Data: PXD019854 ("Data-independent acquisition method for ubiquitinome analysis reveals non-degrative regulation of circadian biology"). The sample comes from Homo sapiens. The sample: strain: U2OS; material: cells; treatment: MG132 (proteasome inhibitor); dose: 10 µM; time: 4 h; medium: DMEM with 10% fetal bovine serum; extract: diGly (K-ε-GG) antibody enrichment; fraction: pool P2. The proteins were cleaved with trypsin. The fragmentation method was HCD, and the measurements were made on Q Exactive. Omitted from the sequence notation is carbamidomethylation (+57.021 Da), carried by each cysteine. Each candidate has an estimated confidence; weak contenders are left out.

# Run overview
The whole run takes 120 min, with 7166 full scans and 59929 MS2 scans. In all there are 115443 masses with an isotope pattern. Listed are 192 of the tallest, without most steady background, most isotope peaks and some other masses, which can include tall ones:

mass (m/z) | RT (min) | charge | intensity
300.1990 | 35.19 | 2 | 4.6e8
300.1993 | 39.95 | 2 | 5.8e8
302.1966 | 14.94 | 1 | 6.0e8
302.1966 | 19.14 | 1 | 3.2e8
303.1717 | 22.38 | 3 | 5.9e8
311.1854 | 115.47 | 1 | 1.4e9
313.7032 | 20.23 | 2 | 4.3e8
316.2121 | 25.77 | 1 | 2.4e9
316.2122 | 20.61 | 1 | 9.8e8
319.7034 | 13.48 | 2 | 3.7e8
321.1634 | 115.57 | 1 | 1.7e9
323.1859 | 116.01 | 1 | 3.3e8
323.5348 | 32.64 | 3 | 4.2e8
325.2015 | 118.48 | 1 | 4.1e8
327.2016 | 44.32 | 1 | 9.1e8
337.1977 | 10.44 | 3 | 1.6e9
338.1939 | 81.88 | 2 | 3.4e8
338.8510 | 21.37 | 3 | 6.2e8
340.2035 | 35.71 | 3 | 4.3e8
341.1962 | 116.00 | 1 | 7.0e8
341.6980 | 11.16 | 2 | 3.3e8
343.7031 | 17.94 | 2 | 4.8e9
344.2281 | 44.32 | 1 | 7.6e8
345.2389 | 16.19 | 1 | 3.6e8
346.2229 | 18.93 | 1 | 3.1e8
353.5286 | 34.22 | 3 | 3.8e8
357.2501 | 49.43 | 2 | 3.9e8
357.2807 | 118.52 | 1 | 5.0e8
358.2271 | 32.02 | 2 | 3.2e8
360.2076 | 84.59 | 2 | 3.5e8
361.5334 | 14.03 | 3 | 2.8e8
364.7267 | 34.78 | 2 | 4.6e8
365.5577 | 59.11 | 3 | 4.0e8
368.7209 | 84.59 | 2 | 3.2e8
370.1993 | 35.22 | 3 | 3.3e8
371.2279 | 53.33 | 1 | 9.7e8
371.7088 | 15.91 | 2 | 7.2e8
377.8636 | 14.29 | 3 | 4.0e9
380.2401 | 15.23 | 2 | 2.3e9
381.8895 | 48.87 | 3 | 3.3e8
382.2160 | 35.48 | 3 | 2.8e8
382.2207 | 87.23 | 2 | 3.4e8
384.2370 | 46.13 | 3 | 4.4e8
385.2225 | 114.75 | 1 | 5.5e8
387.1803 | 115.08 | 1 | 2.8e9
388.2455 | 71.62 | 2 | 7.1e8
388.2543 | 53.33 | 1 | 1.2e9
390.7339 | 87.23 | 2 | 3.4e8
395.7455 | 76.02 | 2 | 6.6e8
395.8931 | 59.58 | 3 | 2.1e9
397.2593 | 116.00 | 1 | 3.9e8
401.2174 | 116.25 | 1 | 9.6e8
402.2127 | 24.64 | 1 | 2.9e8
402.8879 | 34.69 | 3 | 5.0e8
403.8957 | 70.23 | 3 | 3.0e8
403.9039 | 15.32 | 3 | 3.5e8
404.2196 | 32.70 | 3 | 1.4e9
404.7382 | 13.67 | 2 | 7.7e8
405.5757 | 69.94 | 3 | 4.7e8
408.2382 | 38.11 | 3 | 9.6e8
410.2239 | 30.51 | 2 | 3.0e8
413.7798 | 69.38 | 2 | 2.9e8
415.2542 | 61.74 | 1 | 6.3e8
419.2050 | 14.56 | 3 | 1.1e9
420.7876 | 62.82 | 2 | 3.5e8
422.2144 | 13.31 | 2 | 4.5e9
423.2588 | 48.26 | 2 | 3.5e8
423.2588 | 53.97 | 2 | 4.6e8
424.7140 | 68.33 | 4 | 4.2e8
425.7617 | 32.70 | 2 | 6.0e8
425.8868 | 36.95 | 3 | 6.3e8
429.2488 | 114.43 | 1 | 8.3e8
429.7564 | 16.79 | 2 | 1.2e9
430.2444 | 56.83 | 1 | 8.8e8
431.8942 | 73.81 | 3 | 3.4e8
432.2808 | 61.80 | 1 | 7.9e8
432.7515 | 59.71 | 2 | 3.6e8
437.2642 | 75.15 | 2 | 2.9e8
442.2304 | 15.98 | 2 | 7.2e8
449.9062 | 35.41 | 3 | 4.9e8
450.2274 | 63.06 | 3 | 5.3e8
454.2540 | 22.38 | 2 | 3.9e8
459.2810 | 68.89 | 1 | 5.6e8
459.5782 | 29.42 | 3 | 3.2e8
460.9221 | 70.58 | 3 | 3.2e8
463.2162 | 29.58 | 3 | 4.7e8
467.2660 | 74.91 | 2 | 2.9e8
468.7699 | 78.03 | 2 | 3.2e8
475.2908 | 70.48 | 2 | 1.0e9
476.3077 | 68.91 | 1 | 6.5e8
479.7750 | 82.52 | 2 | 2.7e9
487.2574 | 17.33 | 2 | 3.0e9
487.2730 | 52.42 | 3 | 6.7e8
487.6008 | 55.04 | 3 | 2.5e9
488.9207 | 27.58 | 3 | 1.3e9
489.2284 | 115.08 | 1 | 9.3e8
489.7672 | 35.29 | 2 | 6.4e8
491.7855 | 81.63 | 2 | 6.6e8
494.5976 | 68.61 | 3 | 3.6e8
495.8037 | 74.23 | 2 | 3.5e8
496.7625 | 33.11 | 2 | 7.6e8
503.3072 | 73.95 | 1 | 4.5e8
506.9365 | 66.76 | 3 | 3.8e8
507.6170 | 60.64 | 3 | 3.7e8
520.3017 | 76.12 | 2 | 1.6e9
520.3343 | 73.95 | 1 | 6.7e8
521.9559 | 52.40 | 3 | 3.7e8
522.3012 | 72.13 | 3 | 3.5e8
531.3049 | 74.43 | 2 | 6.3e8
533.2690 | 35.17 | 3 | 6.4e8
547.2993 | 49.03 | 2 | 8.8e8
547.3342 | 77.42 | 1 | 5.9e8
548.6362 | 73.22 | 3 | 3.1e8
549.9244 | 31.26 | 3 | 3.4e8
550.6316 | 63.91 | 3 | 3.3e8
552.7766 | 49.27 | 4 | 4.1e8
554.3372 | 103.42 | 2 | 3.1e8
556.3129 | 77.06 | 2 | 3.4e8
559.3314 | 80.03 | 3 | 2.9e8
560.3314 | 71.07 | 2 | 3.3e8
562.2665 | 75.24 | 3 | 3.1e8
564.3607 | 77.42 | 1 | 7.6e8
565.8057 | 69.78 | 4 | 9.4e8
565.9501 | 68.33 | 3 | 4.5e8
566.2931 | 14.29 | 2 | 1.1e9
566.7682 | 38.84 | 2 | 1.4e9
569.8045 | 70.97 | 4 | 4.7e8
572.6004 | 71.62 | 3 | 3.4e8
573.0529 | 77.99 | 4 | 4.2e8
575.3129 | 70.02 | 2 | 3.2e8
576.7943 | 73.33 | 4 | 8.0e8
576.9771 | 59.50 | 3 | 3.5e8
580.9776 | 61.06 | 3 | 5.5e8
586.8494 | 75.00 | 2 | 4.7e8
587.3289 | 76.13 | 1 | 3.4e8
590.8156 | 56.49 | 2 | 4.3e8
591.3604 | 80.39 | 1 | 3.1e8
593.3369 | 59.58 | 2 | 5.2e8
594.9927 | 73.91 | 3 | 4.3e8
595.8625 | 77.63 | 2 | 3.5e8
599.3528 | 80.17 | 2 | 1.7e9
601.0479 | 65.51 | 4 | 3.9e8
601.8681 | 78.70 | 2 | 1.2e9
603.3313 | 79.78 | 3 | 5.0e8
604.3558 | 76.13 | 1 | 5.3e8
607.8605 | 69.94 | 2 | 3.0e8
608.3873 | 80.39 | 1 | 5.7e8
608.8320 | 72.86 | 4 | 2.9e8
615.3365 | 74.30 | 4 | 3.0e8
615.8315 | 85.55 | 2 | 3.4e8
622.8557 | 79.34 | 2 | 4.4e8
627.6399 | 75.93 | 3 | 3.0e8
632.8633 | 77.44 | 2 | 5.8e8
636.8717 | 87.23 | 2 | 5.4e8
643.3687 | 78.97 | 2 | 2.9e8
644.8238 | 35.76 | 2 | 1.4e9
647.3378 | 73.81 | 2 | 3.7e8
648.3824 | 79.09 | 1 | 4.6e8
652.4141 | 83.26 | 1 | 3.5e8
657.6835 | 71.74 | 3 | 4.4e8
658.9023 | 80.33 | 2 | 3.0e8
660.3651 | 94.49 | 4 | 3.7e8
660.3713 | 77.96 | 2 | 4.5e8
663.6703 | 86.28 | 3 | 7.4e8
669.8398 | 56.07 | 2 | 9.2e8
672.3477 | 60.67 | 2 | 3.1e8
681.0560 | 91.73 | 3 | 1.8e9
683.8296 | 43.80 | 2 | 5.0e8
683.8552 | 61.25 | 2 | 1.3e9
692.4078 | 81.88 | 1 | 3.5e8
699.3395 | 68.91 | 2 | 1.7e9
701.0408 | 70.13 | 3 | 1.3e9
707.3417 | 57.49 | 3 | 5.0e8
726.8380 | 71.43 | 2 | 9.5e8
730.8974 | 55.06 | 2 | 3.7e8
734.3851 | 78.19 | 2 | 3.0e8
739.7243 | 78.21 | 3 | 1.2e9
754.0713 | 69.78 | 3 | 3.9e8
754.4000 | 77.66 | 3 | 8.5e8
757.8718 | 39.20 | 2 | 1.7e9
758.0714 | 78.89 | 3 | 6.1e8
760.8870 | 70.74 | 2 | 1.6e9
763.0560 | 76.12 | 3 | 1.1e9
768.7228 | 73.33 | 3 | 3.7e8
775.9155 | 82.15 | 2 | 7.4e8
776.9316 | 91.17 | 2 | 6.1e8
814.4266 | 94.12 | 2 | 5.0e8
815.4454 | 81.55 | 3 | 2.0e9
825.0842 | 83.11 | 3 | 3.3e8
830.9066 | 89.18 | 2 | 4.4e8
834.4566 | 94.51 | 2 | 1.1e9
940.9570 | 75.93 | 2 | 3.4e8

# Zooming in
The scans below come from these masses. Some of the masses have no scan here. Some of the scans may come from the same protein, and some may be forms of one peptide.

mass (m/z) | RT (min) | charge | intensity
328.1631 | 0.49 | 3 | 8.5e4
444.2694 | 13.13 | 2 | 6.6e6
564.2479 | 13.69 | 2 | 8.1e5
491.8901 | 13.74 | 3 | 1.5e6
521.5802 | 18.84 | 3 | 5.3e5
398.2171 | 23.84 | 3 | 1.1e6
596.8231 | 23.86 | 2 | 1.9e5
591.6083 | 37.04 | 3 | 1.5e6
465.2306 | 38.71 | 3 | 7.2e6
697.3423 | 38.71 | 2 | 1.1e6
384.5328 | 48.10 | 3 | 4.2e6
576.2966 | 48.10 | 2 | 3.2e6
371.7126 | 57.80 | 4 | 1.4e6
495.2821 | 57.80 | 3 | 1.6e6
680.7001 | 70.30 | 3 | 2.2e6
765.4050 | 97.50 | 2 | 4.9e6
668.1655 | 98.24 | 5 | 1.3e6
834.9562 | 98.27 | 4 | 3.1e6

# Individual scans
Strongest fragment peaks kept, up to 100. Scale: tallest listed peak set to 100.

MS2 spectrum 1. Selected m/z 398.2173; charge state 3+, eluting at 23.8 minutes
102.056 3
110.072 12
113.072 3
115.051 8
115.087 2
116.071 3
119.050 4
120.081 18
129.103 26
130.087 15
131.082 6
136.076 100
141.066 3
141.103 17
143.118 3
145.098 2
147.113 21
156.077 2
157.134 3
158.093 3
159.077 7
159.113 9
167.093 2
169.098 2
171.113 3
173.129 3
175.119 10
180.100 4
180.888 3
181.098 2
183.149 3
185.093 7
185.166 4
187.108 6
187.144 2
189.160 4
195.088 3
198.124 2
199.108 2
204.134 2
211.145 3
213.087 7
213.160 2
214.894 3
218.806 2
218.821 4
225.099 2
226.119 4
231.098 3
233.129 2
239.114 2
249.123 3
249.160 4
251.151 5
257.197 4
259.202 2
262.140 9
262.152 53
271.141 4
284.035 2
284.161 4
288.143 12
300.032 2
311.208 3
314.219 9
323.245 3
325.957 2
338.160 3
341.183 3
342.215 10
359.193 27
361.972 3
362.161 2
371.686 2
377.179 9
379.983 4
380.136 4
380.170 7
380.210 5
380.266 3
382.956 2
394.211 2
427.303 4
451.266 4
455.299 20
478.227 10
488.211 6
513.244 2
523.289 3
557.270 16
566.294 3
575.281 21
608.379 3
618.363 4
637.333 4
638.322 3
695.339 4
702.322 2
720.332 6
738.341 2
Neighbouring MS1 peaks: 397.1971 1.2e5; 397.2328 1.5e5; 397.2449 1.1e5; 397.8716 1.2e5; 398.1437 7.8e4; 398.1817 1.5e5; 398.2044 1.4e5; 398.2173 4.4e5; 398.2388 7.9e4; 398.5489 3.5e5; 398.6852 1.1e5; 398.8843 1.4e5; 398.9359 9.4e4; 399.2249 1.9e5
Match: K[GG]VIYPTDSR (almost certain)
Peak assignments: 136.076 (immonium Y) | 262.152 (y2) | 575.281 (y5) | 455.299 (b3) | 557.270 (y5-H2O) | 288.143 (y5^2) | 175.119 (y1) | 478.227 (y4) | 342.215 (b2) | 377.179 (y3) | 314.219 (a2) | 720.332 (y6-H2O) | 427.303 (a3) | 618.363 (b4) | 185.166 (internal VI-CO) | 171.113 (internal PT-CO) | 158.093 (y1-NH3) | 738.341 (y6) | 181.098 (internal PT-H2O) | 213.160 (internal VI) | 199.108 (internal PT)

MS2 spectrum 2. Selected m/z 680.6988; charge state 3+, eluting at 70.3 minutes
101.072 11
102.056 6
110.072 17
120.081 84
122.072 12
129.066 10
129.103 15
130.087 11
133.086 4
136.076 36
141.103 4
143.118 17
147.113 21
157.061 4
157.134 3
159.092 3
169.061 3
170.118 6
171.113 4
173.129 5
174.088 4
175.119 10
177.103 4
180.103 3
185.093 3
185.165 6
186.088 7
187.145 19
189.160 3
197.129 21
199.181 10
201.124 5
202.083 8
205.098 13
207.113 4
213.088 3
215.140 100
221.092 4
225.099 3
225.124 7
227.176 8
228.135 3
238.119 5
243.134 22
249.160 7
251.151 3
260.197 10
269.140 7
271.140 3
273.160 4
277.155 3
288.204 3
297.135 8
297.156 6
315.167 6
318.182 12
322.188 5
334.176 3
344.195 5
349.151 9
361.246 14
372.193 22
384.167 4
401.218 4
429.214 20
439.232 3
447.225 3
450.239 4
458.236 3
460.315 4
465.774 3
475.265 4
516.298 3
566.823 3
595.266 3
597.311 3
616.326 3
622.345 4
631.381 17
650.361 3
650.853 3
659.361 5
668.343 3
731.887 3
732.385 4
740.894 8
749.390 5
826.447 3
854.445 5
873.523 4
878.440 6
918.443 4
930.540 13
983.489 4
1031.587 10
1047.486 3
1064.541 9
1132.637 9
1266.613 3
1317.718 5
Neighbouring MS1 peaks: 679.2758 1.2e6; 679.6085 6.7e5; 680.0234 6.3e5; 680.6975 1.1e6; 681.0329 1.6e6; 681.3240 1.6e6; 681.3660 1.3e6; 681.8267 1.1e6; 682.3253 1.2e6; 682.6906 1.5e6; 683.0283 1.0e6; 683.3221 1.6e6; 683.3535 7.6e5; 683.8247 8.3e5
Match: EIFGLYGQTTGK[GG]GNVTLK (almost certain)
Peak assignments: 215.140 (a2) | 120.081 (immonium F) | 136.076 (immonium Y) | 372.193 (b3-H2O) | 243.134 (b2) | 147.113 (y1) | 429.214 (b4-H2O) | 143.118 (internal GL-CO) | 631.381 (y6) | 129.103 (y1-H2O) | 361.246 (y3) | 930.540 (y8) | 205.098 (internal FG) | 318.182 (internal IFG) | 101.072 (immonium Q) | 130.087 (y1-NH3) | 260.197 (y2) | 1031.587 (y9) | 1132.637 (y10) | 349.151 (internal YGQ) | 740.894 (y13^2) | 225.124 (b2-H2O) | 186.088 (internal GQ) | 249.160 (internal LY-CO) | 315.167 (internal NVT) | 297.156 (internal NVT-H2O) | 102.056 (a1) | 1317.718 (y12) | 659.361 (y12^2) | 201.124 (internal VT) | 173.129 (internal VT-CO) | 171.113 (internal GL) | 221.092 (internal YG) | 460.315 (y4) | 873.523 (y7) | 732.385 (y13-NH3^2) | 177.103 (internal FG-CO) | 401.218 (internal TGK[GG]) | 465.774 (y8^2) | 447.225 (b4) | 566.823 (y10^2) | 334.176 (internal GLY) | 458.236 (internal TGK[GG]G) | 731.887 (y13-H2O^2) | 516.298 (y9^2) | 650.853 (y12-NH3^2) | 650.361 (y12-H2O^2) | 277.155 (internal LY) | 271.140 (internal GNV)

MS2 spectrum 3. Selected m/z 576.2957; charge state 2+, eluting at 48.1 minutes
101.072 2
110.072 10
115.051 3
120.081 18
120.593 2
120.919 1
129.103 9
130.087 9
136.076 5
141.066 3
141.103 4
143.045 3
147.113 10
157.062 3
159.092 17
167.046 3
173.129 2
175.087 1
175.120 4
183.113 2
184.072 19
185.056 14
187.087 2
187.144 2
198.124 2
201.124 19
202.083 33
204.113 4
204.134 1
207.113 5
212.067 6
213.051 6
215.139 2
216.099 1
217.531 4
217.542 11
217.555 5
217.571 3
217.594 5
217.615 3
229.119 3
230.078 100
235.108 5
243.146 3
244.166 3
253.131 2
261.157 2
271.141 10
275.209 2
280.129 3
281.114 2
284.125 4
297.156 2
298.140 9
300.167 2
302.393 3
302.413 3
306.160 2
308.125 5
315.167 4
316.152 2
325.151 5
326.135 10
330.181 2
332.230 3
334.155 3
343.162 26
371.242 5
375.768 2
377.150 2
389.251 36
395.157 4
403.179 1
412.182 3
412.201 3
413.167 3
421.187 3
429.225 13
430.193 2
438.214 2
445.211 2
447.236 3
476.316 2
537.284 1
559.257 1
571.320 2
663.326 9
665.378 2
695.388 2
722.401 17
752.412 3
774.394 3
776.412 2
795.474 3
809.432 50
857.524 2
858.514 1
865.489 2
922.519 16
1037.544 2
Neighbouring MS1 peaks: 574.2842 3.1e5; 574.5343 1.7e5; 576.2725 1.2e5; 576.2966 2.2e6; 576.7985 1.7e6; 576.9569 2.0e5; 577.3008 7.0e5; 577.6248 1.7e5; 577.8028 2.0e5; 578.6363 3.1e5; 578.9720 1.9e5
Match: NDISFWK[GG]K (highly likely)
Peak assignments: 230.078 (b2) | 809.432 (y5) | 389.251 (y2) | 202.083 (a2) | 343.162 (b3) | 201.124 (internal IS) | 120.081 (immonium F) | 159.092 (immonium W) | 722.401 (y4) | 922.519 (y6) | 429.225 (internal WK[GG]) | 147.113 (y1) | 326.135 (b3-NH3) | 129.103 (y1-H2O) | 663.326 (internal SFWK[GG]) | 298.140 (internal DIS-H2O) | 130.087 (y1-NH3) | 213.051 (b2-NH3) | 212.067 (b2-H2O) | 207.113 (internal SF-CO) | 235.108 (internal SF) | 371.242 (y2-H2O) | 325.151 (b3-H2O) | 315.167 (a3) | 413.167 (b4-NH3) | 421.187 (internal SFW) | 412.182 (b4-H2O) | 229.119 (internal DI) | 334.155 (internal FW) | 1037.544 (y7) | 183.113 (internal IS-H2O) | 173.129 (internal IS-CO) | 316.152 (internal DIS) | 306.160 (internal FW-CO) | 430.193 (b4) | 403.179 (internal SFW-H2O) | 559.257 (b5-H2O)

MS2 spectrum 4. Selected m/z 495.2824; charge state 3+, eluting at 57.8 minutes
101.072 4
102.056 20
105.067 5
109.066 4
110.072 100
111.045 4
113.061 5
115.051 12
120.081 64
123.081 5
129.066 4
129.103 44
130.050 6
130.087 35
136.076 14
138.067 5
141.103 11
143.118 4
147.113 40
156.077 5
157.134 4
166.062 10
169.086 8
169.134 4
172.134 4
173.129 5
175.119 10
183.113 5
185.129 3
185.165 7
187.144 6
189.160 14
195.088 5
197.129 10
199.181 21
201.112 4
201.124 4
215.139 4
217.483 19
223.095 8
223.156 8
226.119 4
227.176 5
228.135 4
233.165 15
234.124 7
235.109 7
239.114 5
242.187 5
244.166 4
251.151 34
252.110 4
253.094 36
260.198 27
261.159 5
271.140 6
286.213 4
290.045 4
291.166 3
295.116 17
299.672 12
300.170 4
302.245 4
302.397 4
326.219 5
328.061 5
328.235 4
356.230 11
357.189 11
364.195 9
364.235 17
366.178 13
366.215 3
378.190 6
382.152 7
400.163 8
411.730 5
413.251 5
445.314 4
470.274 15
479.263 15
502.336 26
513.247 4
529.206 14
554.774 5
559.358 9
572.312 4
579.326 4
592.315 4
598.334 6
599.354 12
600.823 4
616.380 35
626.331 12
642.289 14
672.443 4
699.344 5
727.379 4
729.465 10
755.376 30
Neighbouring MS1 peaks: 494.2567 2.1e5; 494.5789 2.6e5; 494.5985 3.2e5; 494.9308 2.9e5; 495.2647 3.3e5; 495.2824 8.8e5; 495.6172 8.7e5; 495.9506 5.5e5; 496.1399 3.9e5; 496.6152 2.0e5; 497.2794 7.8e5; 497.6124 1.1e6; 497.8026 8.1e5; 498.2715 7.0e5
Match: ILHDFELNK[GG]LK (almost certain)
Peak assignments: 110.072 (immonium H) | 120.081 (immonium F) | 129.103 (y1-H2O) | 147.113 (y1) | 253.094 (internal HD) | 130.087 (y1-NH3) | 616.380 (y4) | 251.151 (internal LH) | 755.376 (b6) | 260.198 (y2) | 502.336 (y3) | 199.181 (a2) | 102.056 (immonium E) | 364.235 (b3) | 470.274 (internal LNK[GG]) | 479.263 (b4) | 529.206 (internal HDFE) | 366.178 (internal LHD) | 626.331 (b5) | 599.354 (y4-NH3) | 357.189 (internal NK[GG]) | 356.230 (internal K[GG]L) | 729.465 (y5) | 223.156 (internal LH-CO) | 400.163 (internal HDF) | 378.190 (b6^2) | 598.334 (a5) | 242.187 (y2-H2O) | 227.176 (b2) | 513.247 (internal LHDF) | 727.379 (a6) | 228.135 (internal LN) | 328.235 (internal K[GG]L-CO)

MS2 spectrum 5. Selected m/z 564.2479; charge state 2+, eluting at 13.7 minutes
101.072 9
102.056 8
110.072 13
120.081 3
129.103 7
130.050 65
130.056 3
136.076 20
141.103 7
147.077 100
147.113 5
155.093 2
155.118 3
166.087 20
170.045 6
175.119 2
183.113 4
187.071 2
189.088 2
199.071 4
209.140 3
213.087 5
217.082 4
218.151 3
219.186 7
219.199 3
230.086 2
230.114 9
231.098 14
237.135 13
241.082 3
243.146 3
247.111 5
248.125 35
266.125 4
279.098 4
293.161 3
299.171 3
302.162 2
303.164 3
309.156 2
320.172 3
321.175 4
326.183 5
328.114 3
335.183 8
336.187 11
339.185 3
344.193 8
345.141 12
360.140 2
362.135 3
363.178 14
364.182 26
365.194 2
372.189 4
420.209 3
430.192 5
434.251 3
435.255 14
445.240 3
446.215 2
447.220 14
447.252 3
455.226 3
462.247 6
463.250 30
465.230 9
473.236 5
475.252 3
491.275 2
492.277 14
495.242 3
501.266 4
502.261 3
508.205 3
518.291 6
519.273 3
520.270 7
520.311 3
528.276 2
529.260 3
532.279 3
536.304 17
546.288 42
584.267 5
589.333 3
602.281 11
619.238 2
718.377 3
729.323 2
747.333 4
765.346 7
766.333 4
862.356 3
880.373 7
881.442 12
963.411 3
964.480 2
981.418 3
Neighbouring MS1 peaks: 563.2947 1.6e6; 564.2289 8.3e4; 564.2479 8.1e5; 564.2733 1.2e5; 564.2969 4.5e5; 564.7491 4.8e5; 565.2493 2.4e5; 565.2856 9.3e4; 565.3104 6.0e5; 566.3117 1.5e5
Match: K[GG]TEEYDTQ (almost certain)
Peak assignments: 147.077 (y1) | 130.050 (y1-NH3) | 248.125 (y2) | 136.076 (immonium Y) | 231.098 (y2-NH3) | 345.141 (y3-H2O) | 602.281 (b4) | 230.114 (y2-H2O) | 101.072 (immonium Q) | 102.056 (immonium E) | 344.193 (b2) | 765.346 (b5) | 880.373 (b6) | 326.183 (b2-H2O) | 473.236 (b3) | 584.267 (b4-H2O) | 747.333 (b5-H2O) | 455.226 (b3-H2O) | 981.418 (b7) | 445.240 (a3) | 862.356 (b6-H2O) | 508.205 (y4-H2O) | 963.411 (b7-H2O) | 360.140 (internal TEE)

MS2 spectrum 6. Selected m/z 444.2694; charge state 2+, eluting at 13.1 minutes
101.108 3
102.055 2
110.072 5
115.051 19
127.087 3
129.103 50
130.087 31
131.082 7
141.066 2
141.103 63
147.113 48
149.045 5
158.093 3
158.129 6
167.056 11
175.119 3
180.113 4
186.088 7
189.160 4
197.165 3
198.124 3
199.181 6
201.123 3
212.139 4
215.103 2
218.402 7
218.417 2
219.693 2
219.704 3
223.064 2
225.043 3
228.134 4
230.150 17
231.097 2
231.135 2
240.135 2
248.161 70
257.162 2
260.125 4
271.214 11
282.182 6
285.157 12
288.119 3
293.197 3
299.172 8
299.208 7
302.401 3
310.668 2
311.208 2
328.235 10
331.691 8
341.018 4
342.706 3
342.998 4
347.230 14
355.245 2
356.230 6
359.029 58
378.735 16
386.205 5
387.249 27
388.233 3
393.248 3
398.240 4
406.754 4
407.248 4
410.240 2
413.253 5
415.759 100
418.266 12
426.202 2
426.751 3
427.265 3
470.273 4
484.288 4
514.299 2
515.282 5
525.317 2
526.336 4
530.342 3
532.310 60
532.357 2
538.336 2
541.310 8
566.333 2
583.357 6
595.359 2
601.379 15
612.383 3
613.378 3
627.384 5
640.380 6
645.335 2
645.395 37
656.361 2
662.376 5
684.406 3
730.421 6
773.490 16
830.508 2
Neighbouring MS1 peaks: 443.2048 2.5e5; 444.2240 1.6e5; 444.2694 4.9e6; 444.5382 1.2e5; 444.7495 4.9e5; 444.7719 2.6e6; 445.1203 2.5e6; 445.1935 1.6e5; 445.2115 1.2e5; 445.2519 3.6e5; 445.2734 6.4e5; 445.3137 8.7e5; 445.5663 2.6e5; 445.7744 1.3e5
Match: K[GG]LNAVTK (almost certain)
Peak assignments: 248.161 (y2) | 532.310 (y5) | 129.103 (y1-H2O) | 147.113 (y1) | 645.395 (y6) | 130.087 (y1-NH3) | 230.150 (y2-H2O) | 347.230 (y3) | 285.157 (internal NAV) | 418.266 (y4) | 328.235 (a2) | 541.310 (b4) | 299.172 (internal LNA) | 356.230 (b2) | 640.380 (b5) | 515.282 (y5-NH3) | 627.384 (y6-H2O) | 386.205 (internal NAVT) | 398.240 (internal LNAV) | 470.273 (b3) | 101.108 (immonium K) | 201.123 (y4-NH3^2) | 612.383 (a5) | 231.135 (y2-NH3) | 514.299 (y5-H2O)

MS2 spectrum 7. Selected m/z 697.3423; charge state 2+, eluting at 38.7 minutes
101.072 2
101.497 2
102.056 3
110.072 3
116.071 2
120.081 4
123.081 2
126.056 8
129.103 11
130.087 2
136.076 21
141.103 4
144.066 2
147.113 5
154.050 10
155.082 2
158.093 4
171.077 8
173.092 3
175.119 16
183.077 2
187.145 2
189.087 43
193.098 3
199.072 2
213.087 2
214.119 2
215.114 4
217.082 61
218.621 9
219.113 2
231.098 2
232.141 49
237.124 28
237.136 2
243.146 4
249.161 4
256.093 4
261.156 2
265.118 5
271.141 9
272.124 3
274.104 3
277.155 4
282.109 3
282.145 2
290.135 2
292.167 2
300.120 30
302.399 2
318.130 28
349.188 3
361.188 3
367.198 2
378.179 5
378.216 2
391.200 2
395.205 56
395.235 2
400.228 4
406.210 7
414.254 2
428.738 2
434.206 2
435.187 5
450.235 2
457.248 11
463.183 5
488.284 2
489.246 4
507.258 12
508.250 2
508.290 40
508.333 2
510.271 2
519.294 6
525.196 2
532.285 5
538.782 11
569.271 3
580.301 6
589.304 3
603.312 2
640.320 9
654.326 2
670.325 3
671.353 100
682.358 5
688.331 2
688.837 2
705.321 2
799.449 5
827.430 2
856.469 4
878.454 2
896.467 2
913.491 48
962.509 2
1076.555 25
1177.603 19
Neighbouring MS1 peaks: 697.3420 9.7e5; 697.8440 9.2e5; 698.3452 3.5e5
Match: SETYK[GG]YLYGR (almost certain)
Peak assignments: 671.353 (y5) | 217.082 (b2) | 395.205 (y3) | 232.141 (y2) | 913.491 (y6) | 189.087 (a2) | 508.290 (y4) | 300.120 (b3-H2O) | 237.124 (internal TY-CO) | 318.130 (b3) | 1076.555 (y7) | 136.076 (immonium Y) | 1177.603 (y8) | 175.119 (y1) | 507.258 (internal TYK[GG]) | 538.782 (y7^2) | 457.248 (y6^2) | 406.210 (internal YK[GG]) | 519.294 (internal K[GG]YL) | 580.301 (y8-H2O^2) | 378.179 (y3-NH3) | 463.183 (b4-H2O) | 435.187 (b6-NH3^2) | 682.358 (internal YK[GG]YL) | 265.118 (internal TY) | 277.155 (internal YL) | 249.161 (internal YL-CO) | 489.246 (internal TYK[GG]-H2O) | 215.114 (y2-NH3) | 158.093 (y1-NH3) | 670.325 (internal TYK[GG]Y) | 569.271 (internal YK[GG]Y) | 589.304 (y8^2) | 102.056 (immonium E) | 199.072 (b2-H2O) | 896.467 (y6-NH3) | 213.087 (internal ET-H2O) | 378.216 (internal YK[GG]-CO) | 705.321 (b5-H2O) | 290.135 (a3) | 654.326 (y5-NH3) | 231.098 (internal ET) | 688.837 (precursor-H2O^2 13C) | 688.331 (precursor-H2O^2)

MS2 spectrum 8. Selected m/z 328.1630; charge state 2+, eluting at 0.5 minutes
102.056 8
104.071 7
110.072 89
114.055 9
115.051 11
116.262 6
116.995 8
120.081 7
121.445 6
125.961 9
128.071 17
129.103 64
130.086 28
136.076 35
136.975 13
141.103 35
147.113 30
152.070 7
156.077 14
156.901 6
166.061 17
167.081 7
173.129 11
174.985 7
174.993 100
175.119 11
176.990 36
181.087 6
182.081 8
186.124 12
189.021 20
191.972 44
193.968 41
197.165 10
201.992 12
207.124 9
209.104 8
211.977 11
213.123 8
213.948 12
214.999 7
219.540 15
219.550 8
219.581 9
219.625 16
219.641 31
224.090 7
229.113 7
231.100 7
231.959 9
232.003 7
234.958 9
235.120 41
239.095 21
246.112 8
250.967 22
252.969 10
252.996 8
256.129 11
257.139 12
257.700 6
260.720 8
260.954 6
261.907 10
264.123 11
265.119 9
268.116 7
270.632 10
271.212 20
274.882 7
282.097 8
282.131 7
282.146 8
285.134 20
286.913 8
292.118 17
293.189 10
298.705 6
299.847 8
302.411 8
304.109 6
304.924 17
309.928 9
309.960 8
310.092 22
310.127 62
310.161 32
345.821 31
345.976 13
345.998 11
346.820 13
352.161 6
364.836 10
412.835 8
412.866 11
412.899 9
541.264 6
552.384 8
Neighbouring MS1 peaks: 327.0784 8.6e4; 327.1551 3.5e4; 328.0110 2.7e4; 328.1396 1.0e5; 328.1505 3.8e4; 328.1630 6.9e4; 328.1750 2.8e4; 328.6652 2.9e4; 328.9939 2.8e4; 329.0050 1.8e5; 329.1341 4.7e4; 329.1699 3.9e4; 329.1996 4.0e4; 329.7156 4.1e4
Match: none found

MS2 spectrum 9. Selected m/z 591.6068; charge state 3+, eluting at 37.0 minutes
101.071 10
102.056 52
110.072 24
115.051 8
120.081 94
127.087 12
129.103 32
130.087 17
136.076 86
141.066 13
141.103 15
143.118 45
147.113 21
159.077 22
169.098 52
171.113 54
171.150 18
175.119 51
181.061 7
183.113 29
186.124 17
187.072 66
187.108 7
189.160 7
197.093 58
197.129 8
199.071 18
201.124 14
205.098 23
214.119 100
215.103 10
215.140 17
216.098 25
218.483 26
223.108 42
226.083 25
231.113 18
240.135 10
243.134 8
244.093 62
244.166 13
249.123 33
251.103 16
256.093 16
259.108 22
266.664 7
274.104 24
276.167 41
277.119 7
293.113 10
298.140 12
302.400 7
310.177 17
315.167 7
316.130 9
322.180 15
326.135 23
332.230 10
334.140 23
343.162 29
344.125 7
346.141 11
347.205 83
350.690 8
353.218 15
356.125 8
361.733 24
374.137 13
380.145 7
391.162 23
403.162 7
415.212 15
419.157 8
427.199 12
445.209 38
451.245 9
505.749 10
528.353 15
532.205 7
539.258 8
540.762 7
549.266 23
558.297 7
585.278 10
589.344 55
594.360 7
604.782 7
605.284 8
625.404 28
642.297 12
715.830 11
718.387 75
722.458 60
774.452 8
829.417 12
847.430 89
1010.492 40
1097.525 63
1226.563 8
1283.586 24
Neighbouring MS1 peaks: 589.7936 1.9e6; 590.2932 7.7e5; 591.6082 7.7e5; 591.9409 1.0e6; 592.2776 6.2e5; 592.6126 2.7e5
Match: VNEFGESYEEK[GG]ATR (almost certain)
Peak assignments: 214.119 (b2) | 120.081 (immonium F) | 847.430 (y6) | 136.076 (immonium Y) | 347.205 (y3) | 718.387 (y5) | 187.072 (internal GE) | 1097.525 (y8) | 244.093 (internal NE) | 197.093 (b2-NH3) | 589.344 (y4) | 102.056 (immonium E) | 175.119 (y1) | 223.108 (internal SY-CO) | 276.167 (y2) | 1010.492 (y7) | 249.123 (internal EF-CO) | 343.162 (b3) | 226.083 (internal NE-H2O) | 216.098 (internal NE-CO) | 1283.586 (y10) | 274.104 (internal GES) | 391.162 (internal NEF) | 326.135 (b3-NH3) | 334.140 (internal EFG) | 549.266 (y8^2) | 205.098 (internal FG) | 259.108 (internal EF-H2O) | 159.077 (internal GE-CO) | 186.124 (a2) | 256.093 (internal GES-H2O) | 251.103 (internal SY) | 415.212 (y6-H2O^2) | 642.297 (y10^2) | 829.417 (y6-H2O) | 715.830 (y11^2) | 293.113 (internal YE) | 505.749 (y7^2) | 316.130 (internal EFG-H2O) | 1226.563 (y9) | 605.284 (y9-H2O^2 13C) | 350.690 (y5-H2O^2) | 277.119 (internal EF) | 604.782 (y9-H2O^2) | 315.167 (a3) | 380.145 (internal ESY)

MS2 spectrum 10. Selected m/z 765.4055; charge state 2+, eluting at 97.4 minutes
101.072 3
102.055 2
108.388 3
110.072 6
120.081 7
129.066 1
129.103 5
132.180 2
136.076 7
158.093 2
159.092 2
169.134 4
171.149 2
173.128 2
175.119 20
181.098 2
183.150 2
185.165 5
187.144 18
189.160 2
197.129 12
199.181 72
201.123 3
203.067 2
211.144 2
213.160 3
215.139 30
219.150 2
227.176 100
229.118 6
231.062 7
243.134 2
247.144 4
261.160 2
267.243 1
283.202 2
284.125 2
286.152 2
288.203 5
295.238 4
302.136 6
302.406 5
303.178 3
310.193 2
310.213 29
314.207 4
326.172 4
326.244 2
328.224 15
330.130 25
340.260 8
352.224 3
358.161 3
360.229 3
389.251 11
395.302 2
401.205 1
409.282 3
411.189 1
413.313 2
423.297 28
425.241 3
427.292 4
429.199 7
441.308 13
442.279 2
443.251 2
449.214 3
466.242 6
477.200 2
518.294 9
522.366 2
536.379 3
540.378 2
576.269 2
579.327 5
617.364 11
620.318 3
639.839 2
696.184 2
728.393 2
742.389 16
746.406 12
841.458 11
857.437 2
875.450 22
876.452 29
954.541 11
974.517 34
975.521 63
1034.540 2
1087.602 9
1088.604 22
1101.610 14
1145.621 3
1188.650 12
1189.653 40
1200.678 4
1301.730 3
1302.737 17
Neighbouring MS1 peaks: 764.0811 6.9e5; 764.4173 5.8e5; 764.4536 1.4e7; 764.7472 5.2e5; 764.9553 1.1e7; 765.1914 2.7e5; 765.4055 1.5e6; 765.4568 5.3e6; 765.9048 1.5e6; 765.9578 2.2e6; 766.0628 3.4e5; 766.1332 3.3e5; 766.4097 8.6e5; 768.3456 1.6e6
Match: DDVVFLVYLYQR (almost certain)
Peak assignments: 330.130 (b3) | 175.119 (y1) | 742.389 (y5) | 1101.610 (y8) | 841.458 (y6) | 954.541 (y7) | 231.062 (b2) | 120.081 (immonium F) | 136.076 (immonium Y) | 429.199 (b4) | 302.136 (a3) | 466.242 (y3) | 579.327 (y4) | 1200.678 (y9) | 303.178 (y2) | 101.072 (immonium Q) | 449.214 (y3-NH3) | 158.093 (y1-NH3) | 286.152 (y2-NH3) | 576.269 (b5) | 203.067 (a2) | 401.205 (a4) | 411.189 (b4-H2O)
Probably mixed in: ILITIVEEVETLR (2+, m/z 764.46): 227.176 (b2) | 288.203 (y2) | 340.260 (b3) | 389.251 (y3) | 441.308 (b4) | 518.294 (y4) | 617.364 (y5) | 746.406 (y6) | 875.450 (y7) | 974.517 (y8) | 1087.602 (y9) | 1188.650 (y10) | 1301.730 (y11)

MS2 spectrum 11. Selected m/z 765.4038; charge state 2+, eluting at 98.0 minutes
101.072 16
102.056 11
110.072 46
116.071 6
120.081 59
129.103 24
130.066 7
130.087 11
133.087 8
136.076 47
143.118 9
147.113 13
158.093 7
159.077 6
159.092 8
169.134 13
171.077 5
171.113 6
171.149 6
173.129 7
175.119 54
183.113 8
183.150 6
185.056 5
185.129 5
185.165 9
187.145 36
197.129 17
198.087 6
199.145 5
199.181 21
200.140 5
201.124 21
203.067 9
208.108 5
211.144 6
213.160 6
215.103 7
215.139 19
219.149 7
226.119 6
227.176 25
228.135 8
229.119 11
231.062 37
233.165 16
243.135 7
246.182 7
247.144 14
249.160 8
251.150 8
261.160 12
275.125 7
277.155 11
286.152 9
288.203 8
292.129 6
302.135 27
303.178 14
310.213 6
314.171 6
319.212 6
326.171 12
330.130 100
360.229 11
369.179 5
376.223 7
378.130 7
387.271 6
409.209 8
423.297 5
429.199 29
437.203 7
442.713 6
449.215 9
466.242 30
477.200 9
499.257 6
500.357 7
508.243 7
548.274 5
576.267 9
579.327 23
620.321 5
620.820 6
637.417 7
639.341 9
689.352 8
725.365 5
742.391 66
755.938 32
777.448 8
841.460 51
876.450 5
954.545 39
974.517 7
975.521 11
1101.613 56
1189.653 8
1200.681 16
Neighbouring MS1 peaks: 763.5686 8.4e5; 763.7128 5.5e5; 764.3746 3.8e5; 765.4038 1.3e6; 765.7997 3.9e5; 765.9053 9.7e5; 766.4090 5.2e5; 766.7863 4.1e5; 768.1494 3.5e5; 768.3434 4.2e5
The same precursor as scan 10. The peaks in common include scan 10's y2, y3, y4, y5, y6, y7, y8 and y9.
Match: DDVVFLVYLYQR (almost certain)
Peak assignments: 330.130 (b3) | 742.391 (y5) | 120.081 (immonium F) | 1101.613 (y8) | 175.119 (y1) | 841.460 (y6) | 136.076 (immonium Y) | 954.545 (y7) | 231.062 (b2) | 466.242 (y3) | 429.199 (b4) | 302.135 (a3) | 579.327 (y4) | 233.165 (internal FL-CO) | 101.072 (immonium Q) | 1200.681 (y9) | 247.144 (internal VF) | 303.178 (y2) | 261.160 (internal FL) | 360.229 (internal VFL) | 277.155 (internal YL) | 576.267 (b5) | 203.067 (a2) | 185.165 (internal LV-CO) | 286.152 (y2-NH3) | 449.215 (y3-NH3) | 249.160 (internal YL-CO) | 689.352 (b6) | 219.149 (internal VF-CO) | 158.093 (y1-NH3) | 215.103 (internal DV) | 376.223 (internal LVY) | 213.160 (internal LV) | 292.129 (internal YQ) | 171.149 (internal VV-CO) | 314.171 (internal DVV) | 199.145 (internal VV) | 725.365 (y5-NH3) | 548.274 (a5)

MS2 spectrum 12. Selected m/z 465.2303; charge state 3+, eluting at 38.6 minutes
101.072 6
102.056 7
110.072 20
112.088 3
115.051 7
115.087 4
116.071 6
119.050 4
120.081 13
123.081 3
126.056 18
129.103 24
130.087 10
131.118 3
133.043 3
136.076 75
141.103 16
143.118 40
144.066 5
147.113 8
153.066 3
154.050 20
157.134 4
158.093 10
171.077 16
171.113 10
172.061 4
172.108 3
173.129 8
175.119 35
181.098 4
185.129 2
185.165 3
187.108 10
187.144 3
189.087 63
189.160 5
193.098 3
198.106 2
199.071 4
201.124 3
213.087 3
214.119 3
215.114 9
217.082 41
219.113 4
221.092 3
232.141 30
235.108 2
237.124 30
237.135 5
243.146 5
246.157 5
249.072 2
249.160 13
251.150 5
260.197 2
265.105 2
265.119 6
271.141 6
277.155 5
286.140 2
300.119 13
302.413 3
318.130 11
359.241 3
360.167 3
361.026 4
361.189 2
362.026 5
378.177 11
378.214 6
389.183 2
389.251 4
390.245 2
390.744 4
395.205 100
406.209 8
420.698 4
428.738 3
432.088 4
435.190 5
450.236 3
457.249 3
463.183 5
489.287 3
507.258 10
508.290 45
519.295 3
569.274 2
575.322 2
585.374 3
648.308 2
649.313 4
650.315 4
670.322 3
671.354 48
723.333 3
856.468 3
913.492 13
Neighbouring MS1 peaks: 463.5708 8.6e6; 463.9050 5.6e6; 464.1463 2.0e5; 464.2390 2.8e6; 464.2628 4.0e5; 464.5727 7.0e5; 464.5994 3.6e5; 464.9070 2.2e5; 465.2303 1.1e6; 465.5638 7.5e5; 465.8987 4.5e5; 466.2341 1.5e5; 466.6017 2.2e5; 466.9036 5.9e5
The same neutral mass as scan 7, in a different charge state and at about the same time. The peaks in common include that scan's b3, y1, y2, y3, y4, y5, y6 and y6^2.
Match: SETYK[GG]YLYGR (almost certain)
Peak assignments: 395.205 (y3) | 136.076 (immonium Y) | 189.087 (a2) | 671.354 (y5) | 508.290 (y4) | 217.082 (b2) | 175.119 (y1) | 232.141 (y2) | 237.124 (internal TY-CO) | 913.492 (y6) | 300.119 (b3-H2O) | 249.160 (internal YL-CO) | 378.177 (y3-NH3) | 318.130 (b3) | 158.093 (y1-NH3) | 507.258 (internal TYK[GG]) | 215.114 (y2-NH3) | 406.209 (internal YK[GG]) | 102.056 (immonium E) | 378.214 (internal YK[GG]-CO) | 265.119 (internal TY) | 277.155 (internal YL) | 435.190 (b6-NH3^2) | 463.183 (b4-H2O) | 199.071 (b2-H2O) | 519.295 (internal K[GG]YL) | 112.088 (immonium R-NH3) | 193.098 (internal YG-CO) | 221.092 (internal YG) | 723.333 (b5) | 670.322 (internal TYK[GG]Y) | 457.249 (y6^2) | 198.106 (y3^2) | 569.274 (internal YK[GG]Y)

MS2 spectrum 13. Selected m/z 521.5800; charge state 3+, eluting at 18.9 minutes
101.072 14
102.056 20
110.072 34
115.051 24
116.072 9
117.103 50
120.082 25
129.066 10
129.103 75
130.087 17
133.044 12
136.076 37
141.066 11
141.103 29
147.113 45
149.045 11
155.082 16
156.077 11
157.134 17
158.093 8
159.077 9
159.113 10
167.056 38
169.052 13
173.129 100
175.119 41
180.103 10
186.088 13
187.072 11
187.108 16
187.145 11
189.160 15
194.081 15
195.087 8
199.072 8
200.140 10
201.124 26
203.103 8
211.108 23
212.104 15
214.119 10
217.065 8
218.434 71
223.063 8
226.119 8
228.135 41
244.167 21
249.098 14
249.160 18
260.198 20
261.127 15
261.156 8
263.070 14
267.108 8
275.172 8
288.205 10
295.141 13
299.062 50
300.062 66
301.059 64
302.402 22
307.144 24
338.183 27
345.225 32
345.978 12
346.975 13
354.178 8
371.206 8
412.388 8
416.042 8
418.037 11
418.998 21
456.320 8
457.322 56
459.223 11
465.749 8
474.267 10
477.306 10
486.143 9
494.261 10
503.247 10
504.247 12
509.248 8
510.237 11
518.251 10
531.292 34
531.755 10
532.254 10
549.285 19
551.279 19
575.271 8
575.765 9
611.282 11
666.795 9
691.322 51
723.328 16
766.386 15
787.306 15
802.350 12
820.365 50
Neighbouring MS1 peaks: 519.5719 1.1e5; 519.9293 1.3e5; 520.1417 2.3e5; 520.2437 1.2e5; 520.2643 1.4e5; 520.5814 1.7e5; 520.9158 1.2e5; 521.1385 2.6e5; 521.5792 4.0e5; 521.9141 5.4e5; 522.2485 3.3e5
Match: VQADSK[GG]ECGEGLR (almost certain)
Peak assignments: 691.322 (y6) | 820.365 (y7) | 228.135 (b2) | 175.119 (y1) | 531.292 (y5) | 345.225 (y3) | 211.108 (b2-NH3) | 102.056 (immonium E) | 723.328 (y12-H2O^2) | 101.072 (immonium Q) | 133.044 (immonium C(cam)) | 802.350 (y7-H2O) | 532.254 (y8^2 13C) | 200.140 (a2) | 474.267 (y4) | 288.205 (y2) | 531.755 (y8^2) | 158.093 (y1-NH3) | 575.271 (y9^2)

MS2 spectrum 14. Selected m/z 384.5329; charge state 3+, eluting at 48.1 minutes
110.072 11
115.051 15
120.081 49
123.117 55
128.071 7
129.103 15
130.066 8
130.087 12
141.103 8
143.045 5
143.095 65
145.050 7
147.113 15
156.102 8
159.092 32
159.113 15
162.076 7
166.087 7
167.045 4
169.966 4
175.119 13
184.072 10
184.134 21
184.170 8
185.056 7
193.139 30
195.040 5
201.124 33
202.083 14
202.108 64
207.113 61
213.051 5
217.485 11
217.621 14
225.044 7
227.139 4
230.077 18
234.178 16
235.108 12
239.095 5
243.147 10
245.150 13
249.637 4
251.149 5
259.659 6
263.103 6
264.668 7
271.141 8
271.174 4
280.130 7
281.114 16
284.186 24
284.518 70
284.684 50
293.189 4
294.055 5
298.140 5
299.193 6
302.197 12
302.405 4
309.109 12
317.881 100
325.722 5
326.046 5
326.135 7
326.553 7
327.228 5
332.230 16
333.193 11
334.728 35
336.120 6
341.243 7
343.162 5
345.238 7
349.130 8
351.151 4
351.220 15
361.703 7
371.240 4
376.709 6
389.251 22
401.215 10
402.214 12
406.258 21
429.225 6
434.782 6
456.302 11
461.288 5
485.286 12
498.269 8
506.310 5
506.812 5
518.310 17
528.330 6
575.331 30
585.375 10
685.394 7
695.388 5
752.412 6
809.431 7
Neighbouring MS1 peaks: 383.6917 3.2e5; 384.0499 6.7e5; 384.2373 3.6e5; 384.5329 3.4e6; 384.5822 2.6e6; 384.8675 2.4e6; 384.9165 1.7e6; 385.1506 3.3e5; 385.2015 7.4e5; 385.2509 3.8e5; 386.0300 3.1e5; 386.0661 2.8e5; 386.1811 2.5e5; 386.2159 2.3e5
The same neutral mass as scan 3, at another charge and at about the same time. Shared peaks include scan 3's b2, b3, y1, y2 and y5.
Match: NDISFWK[GG]K (almost certain)
Peak assignments: 120.081 (immonium F) | 159.092 (immonium W) | 575.331 (y3) | 389.251 (y2) | 230.077 (b2) | 147.113 (y1) | 129.103 (y1-H2O) | 202.083 (a2) | 130.087 (y1-NH3) | 809.431 (y5) | 361.703 (y4^2) | 326.135 (b3-NH3) | 343.162 (b3) | 213.051 (b2-NH3) | 371.240 (y2-H2O)

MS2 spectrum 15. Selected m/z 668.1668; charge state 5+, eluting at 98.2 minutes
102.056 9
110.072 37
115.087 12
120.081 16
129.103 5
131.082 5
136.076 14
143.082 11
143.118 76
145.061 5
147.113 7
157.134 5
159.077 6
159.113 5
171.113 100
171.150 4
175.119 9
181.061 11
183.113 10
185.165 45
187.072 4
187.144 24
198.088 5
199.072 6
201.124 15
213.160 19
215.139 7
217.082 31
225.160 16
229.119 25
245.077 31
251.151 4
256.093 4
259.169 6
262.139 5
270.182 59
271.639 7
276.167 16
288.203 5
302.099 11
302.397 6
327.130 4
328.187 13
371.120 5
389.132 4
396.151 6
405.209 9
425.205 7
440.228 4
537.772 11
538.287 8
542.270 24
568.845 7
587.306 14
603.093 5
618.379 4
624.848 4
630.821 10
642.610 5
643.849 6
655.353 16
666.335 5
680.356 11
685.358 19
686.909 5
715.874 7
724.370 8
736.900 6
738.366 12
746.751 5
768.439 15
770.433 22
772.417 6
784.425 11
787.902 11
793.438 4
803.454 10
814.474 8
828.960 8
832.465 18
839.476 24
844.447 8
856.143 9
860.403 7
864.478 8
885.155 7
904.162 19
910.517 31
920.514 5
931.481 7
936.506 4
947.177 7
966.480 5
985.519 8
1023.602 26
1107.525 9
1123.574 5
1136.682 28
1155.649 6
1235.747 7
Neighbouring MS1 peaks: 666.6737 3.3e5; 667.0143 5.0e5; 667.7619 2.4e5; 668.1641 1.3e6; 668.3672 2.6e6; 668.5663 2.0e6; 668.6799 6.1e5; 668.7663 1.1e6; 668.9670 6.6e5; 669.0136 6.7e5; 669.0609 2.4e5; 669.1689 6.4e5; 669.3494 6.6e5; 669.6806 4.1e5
Match: AVVLDEGSASVAELRPDSPAHVLLAALLHETR (almost certain)
Peak assignments: 171.113 (b2) | 143.118 (a2) | 270.182 (b3) | 185.165 (internal VL-CO) | 110.072 (immonium H) | 245.077 (internal DE) | 910.517 (y8) | 217.082 (internal DE-CO) | 1136.682 (y10) | 1023.602 (y9) | 229.119 (internal LD) | 542.270 (y4) | 839.476 (y7) | 770.433 (y21^3) | 213.160 (internal VL) | 904.162 (y26^3) | 832.465 (y23^3) | 276.167 (y2) | 655.353 (y5) | 768.439 (y6) | 201.124 (internal LD-CO) | 328.187 (internal VLD) | 302.099 (internal DEG) | 803.454 (y22^3) | 856.143 (y24^3) | 102.056 (immonium E) | 175.119 (y1) | 405.209 (y3) | 814.474 (y15^2) | 985.519 (y28^3) | 885.155 (y25^3) | 1235.747 (y11) | 271.639 (y4^2) | 568.845 (y10^2) | 947.177 (y27^3) | 159.077 (internal SA) | 686.909 (y12^2) | 920.514 (y17^2) | 145.061 (internal GS) | 131.082 (internal SA-CO) | 746.751 (y20^3) | 389.132 (internal DEGS) | 618.379 (y11^2) | 251.151 (internal LH) | 187.072 (internal EG)
Probably mixed in: AAEQAHLWAELVFLYDK (3+, m/z 668.68): 143.082 (b2) | 147.113 (y1) | 262.139 (y2) | 425.205 (y3) | 538.287 (y4) | 685.358 (y5) | 784.425 (y6) | 1107.525 (b10)

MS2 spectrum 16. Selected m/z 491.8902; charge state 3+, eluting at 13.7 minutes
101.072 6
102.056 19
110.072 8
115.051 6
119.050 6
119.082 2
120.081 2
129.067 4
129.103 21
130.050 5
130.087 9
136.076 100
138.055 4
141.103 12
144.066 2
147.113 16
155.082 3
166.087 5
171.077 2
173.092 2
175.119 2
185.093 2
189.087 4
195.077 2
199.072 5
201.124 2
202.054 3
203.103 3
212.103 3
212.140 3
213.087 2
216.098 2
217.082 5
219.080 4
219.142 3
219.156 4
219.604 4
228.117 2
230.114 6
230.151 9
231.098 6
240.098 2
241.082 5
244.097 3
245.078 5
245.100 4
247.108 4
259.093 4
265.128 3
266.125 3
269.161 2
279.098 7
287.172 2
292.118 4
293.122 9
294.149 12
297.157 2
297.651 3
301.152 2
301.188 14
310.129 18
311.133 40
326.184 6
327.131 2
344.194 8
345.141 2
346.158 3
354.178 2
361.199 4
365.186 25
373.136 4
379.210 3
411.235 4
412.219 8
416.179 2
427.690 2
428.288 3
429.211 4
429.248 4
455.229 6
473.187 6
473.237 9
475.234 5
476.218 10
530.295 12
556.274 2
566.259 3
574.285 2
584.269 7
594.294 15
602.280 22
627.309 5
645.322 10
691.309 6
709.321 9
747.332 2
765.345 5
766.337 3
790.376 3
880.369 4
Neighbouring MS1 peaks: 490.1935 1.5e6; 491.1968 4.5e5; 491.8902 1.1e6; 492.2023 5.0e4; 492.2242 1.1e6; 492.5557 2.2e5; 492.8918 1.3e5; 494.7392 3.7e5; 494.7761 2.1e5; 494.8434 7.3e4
Relative to scan 5, this peptide measures about 346.17 Da heavier. Recurring here: scan 5's b2, b3, b4, b5 and b6. Shifted by that mass: scan 5's y2 to 594.294 (y5 here).
Match: K[GG]TEEYDTQAM[Oxidation]K (almost certain)
Peak assignments: 136.076 (immonium Y) | 365.186 (y3) | 602.280 (b4) | 129.103 (y1-H2O) | 102.056 (immonium E) | 147.113 (y1) | 594.294 (y5) | 301.188 (y3-CH4SO) | 530.295 (y5-CH4SO) | 294.149 (y2) | 645.322 (y6-CH4SO) | 476.218 (y4-NH3) | 130.087 (y1-NH3) | 230.151 (y2-CH4SO) | 709.321 (y6) | 473.237 (b3) | 344.194 (b2) | 279.098 (internal YD) | 584.269 (b4-H2O) | 230.114 (internal TQ) | 691.309 (y6-H2O) | 101.072 (immonium Q) | 326.184 (b2-H2O) | 455.229 (b3-H2O) | 231.098 (internal TE) | 241.082 (internal EE-H2O) | 475.234 (y4-H2O) | 217.082 (internal DT) | 765.345 (b5) | 199.072 (internal DT-H2O) | 429.248 (y4-CH4SO) | 880.369 (b6) | 259.093 (internal EE) | 189.087 (internal DT-CO) | 219.080 (internal AM[Oxidation]) | 297.651 (y5^2) | 203.103 (internal TE-CO) | 346.158 (y6-H2O^2) | 212.103 (internal TQ-H2O) | 327.131 (internal DTQ-H2O) | 228.117 (b3-H2O^2) | 747.332 (b5-H2O) | 416.179 (internal DTQA) | 213.087 (internal TE-H2O) | 427.690 (y7-H2O^2) | 345.141 (internal DTQ) | 301.152 (internal TQA) | 574.285 (a4)

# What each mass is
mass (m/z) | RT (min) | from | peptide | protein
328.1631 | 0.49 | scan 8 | not assigned | -
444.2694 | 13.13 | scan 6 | K[GG]LNAVTK | ANO5
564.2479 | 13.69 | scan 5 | K[GG]TEEYDTQ | CLPTM1L
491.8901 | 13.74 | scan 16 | K[GG]TEEYDTQAM[Oxidation]K | CLPTM1L
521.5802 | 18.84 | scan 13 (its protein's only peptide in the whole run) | VQADSK[GG]ECGEGLR | THSD7B (rests on one peptide)
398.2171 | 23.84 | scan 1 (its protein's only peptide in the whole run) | K[GG]VIYPTDSR | SLC44A2 (rests on one peptide)
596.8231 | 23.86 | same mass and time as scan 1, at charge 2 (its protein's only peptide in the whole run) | K[GG]VIYPTDSR | SLC44A2 (rests on one peptide)
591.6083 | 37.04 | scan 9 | VNEFGESYEEK[GG]ATR | CLPTM1L
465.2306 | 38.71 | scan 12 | SETYK[GG]YLYGR | RSU1
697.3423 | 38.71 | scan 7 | SETYK[GG]YLYGR | RSU1
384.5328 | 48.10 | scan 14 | NDISFWK[GG]K | CLPTM1L
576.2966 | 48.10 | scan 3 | NDISFWK[GG]K | CLPTM1L
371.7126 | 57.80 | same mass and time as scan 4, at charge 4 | ILHDFELNK[GG]LK | ANO5
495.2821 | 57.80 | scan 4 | ILHDFELNK[GG]LK | ANO5
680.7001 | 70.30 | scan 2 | EIFGLYGQTTGK[GG]GNVTLK | SAR1A
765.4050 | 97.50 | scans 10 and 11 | DDVVFLVYLYQR | CLPTM1L
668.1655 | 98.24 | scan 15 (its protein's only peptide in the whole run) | AVVLDEGSASVAELRPDSPAHVLLAALLHETR | DUSP2 (rests on one peptide)
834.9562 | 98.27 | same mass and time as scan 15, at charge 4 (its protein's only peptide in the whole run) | AVVLDEGSASVAELRPDSPAHVLLAALLHETR | DUSP2 (rests on one peptide)

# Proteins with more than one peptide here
- Scans 3, 5, 9, 10, 11, 14 and 16: 5 peptides of Lipid scramblase CLPTM1L (CLPTM1L, Q96KA5). These scans cover residues 307-314, 392-402, 499-510 and 520-533 of its 538 residues.
- Scans 4 and 6: 2 peptides of Anoctamin-5 (ANO5, Q75V66). These scans cover residues 438-444 and 875-885 of its 913 residues.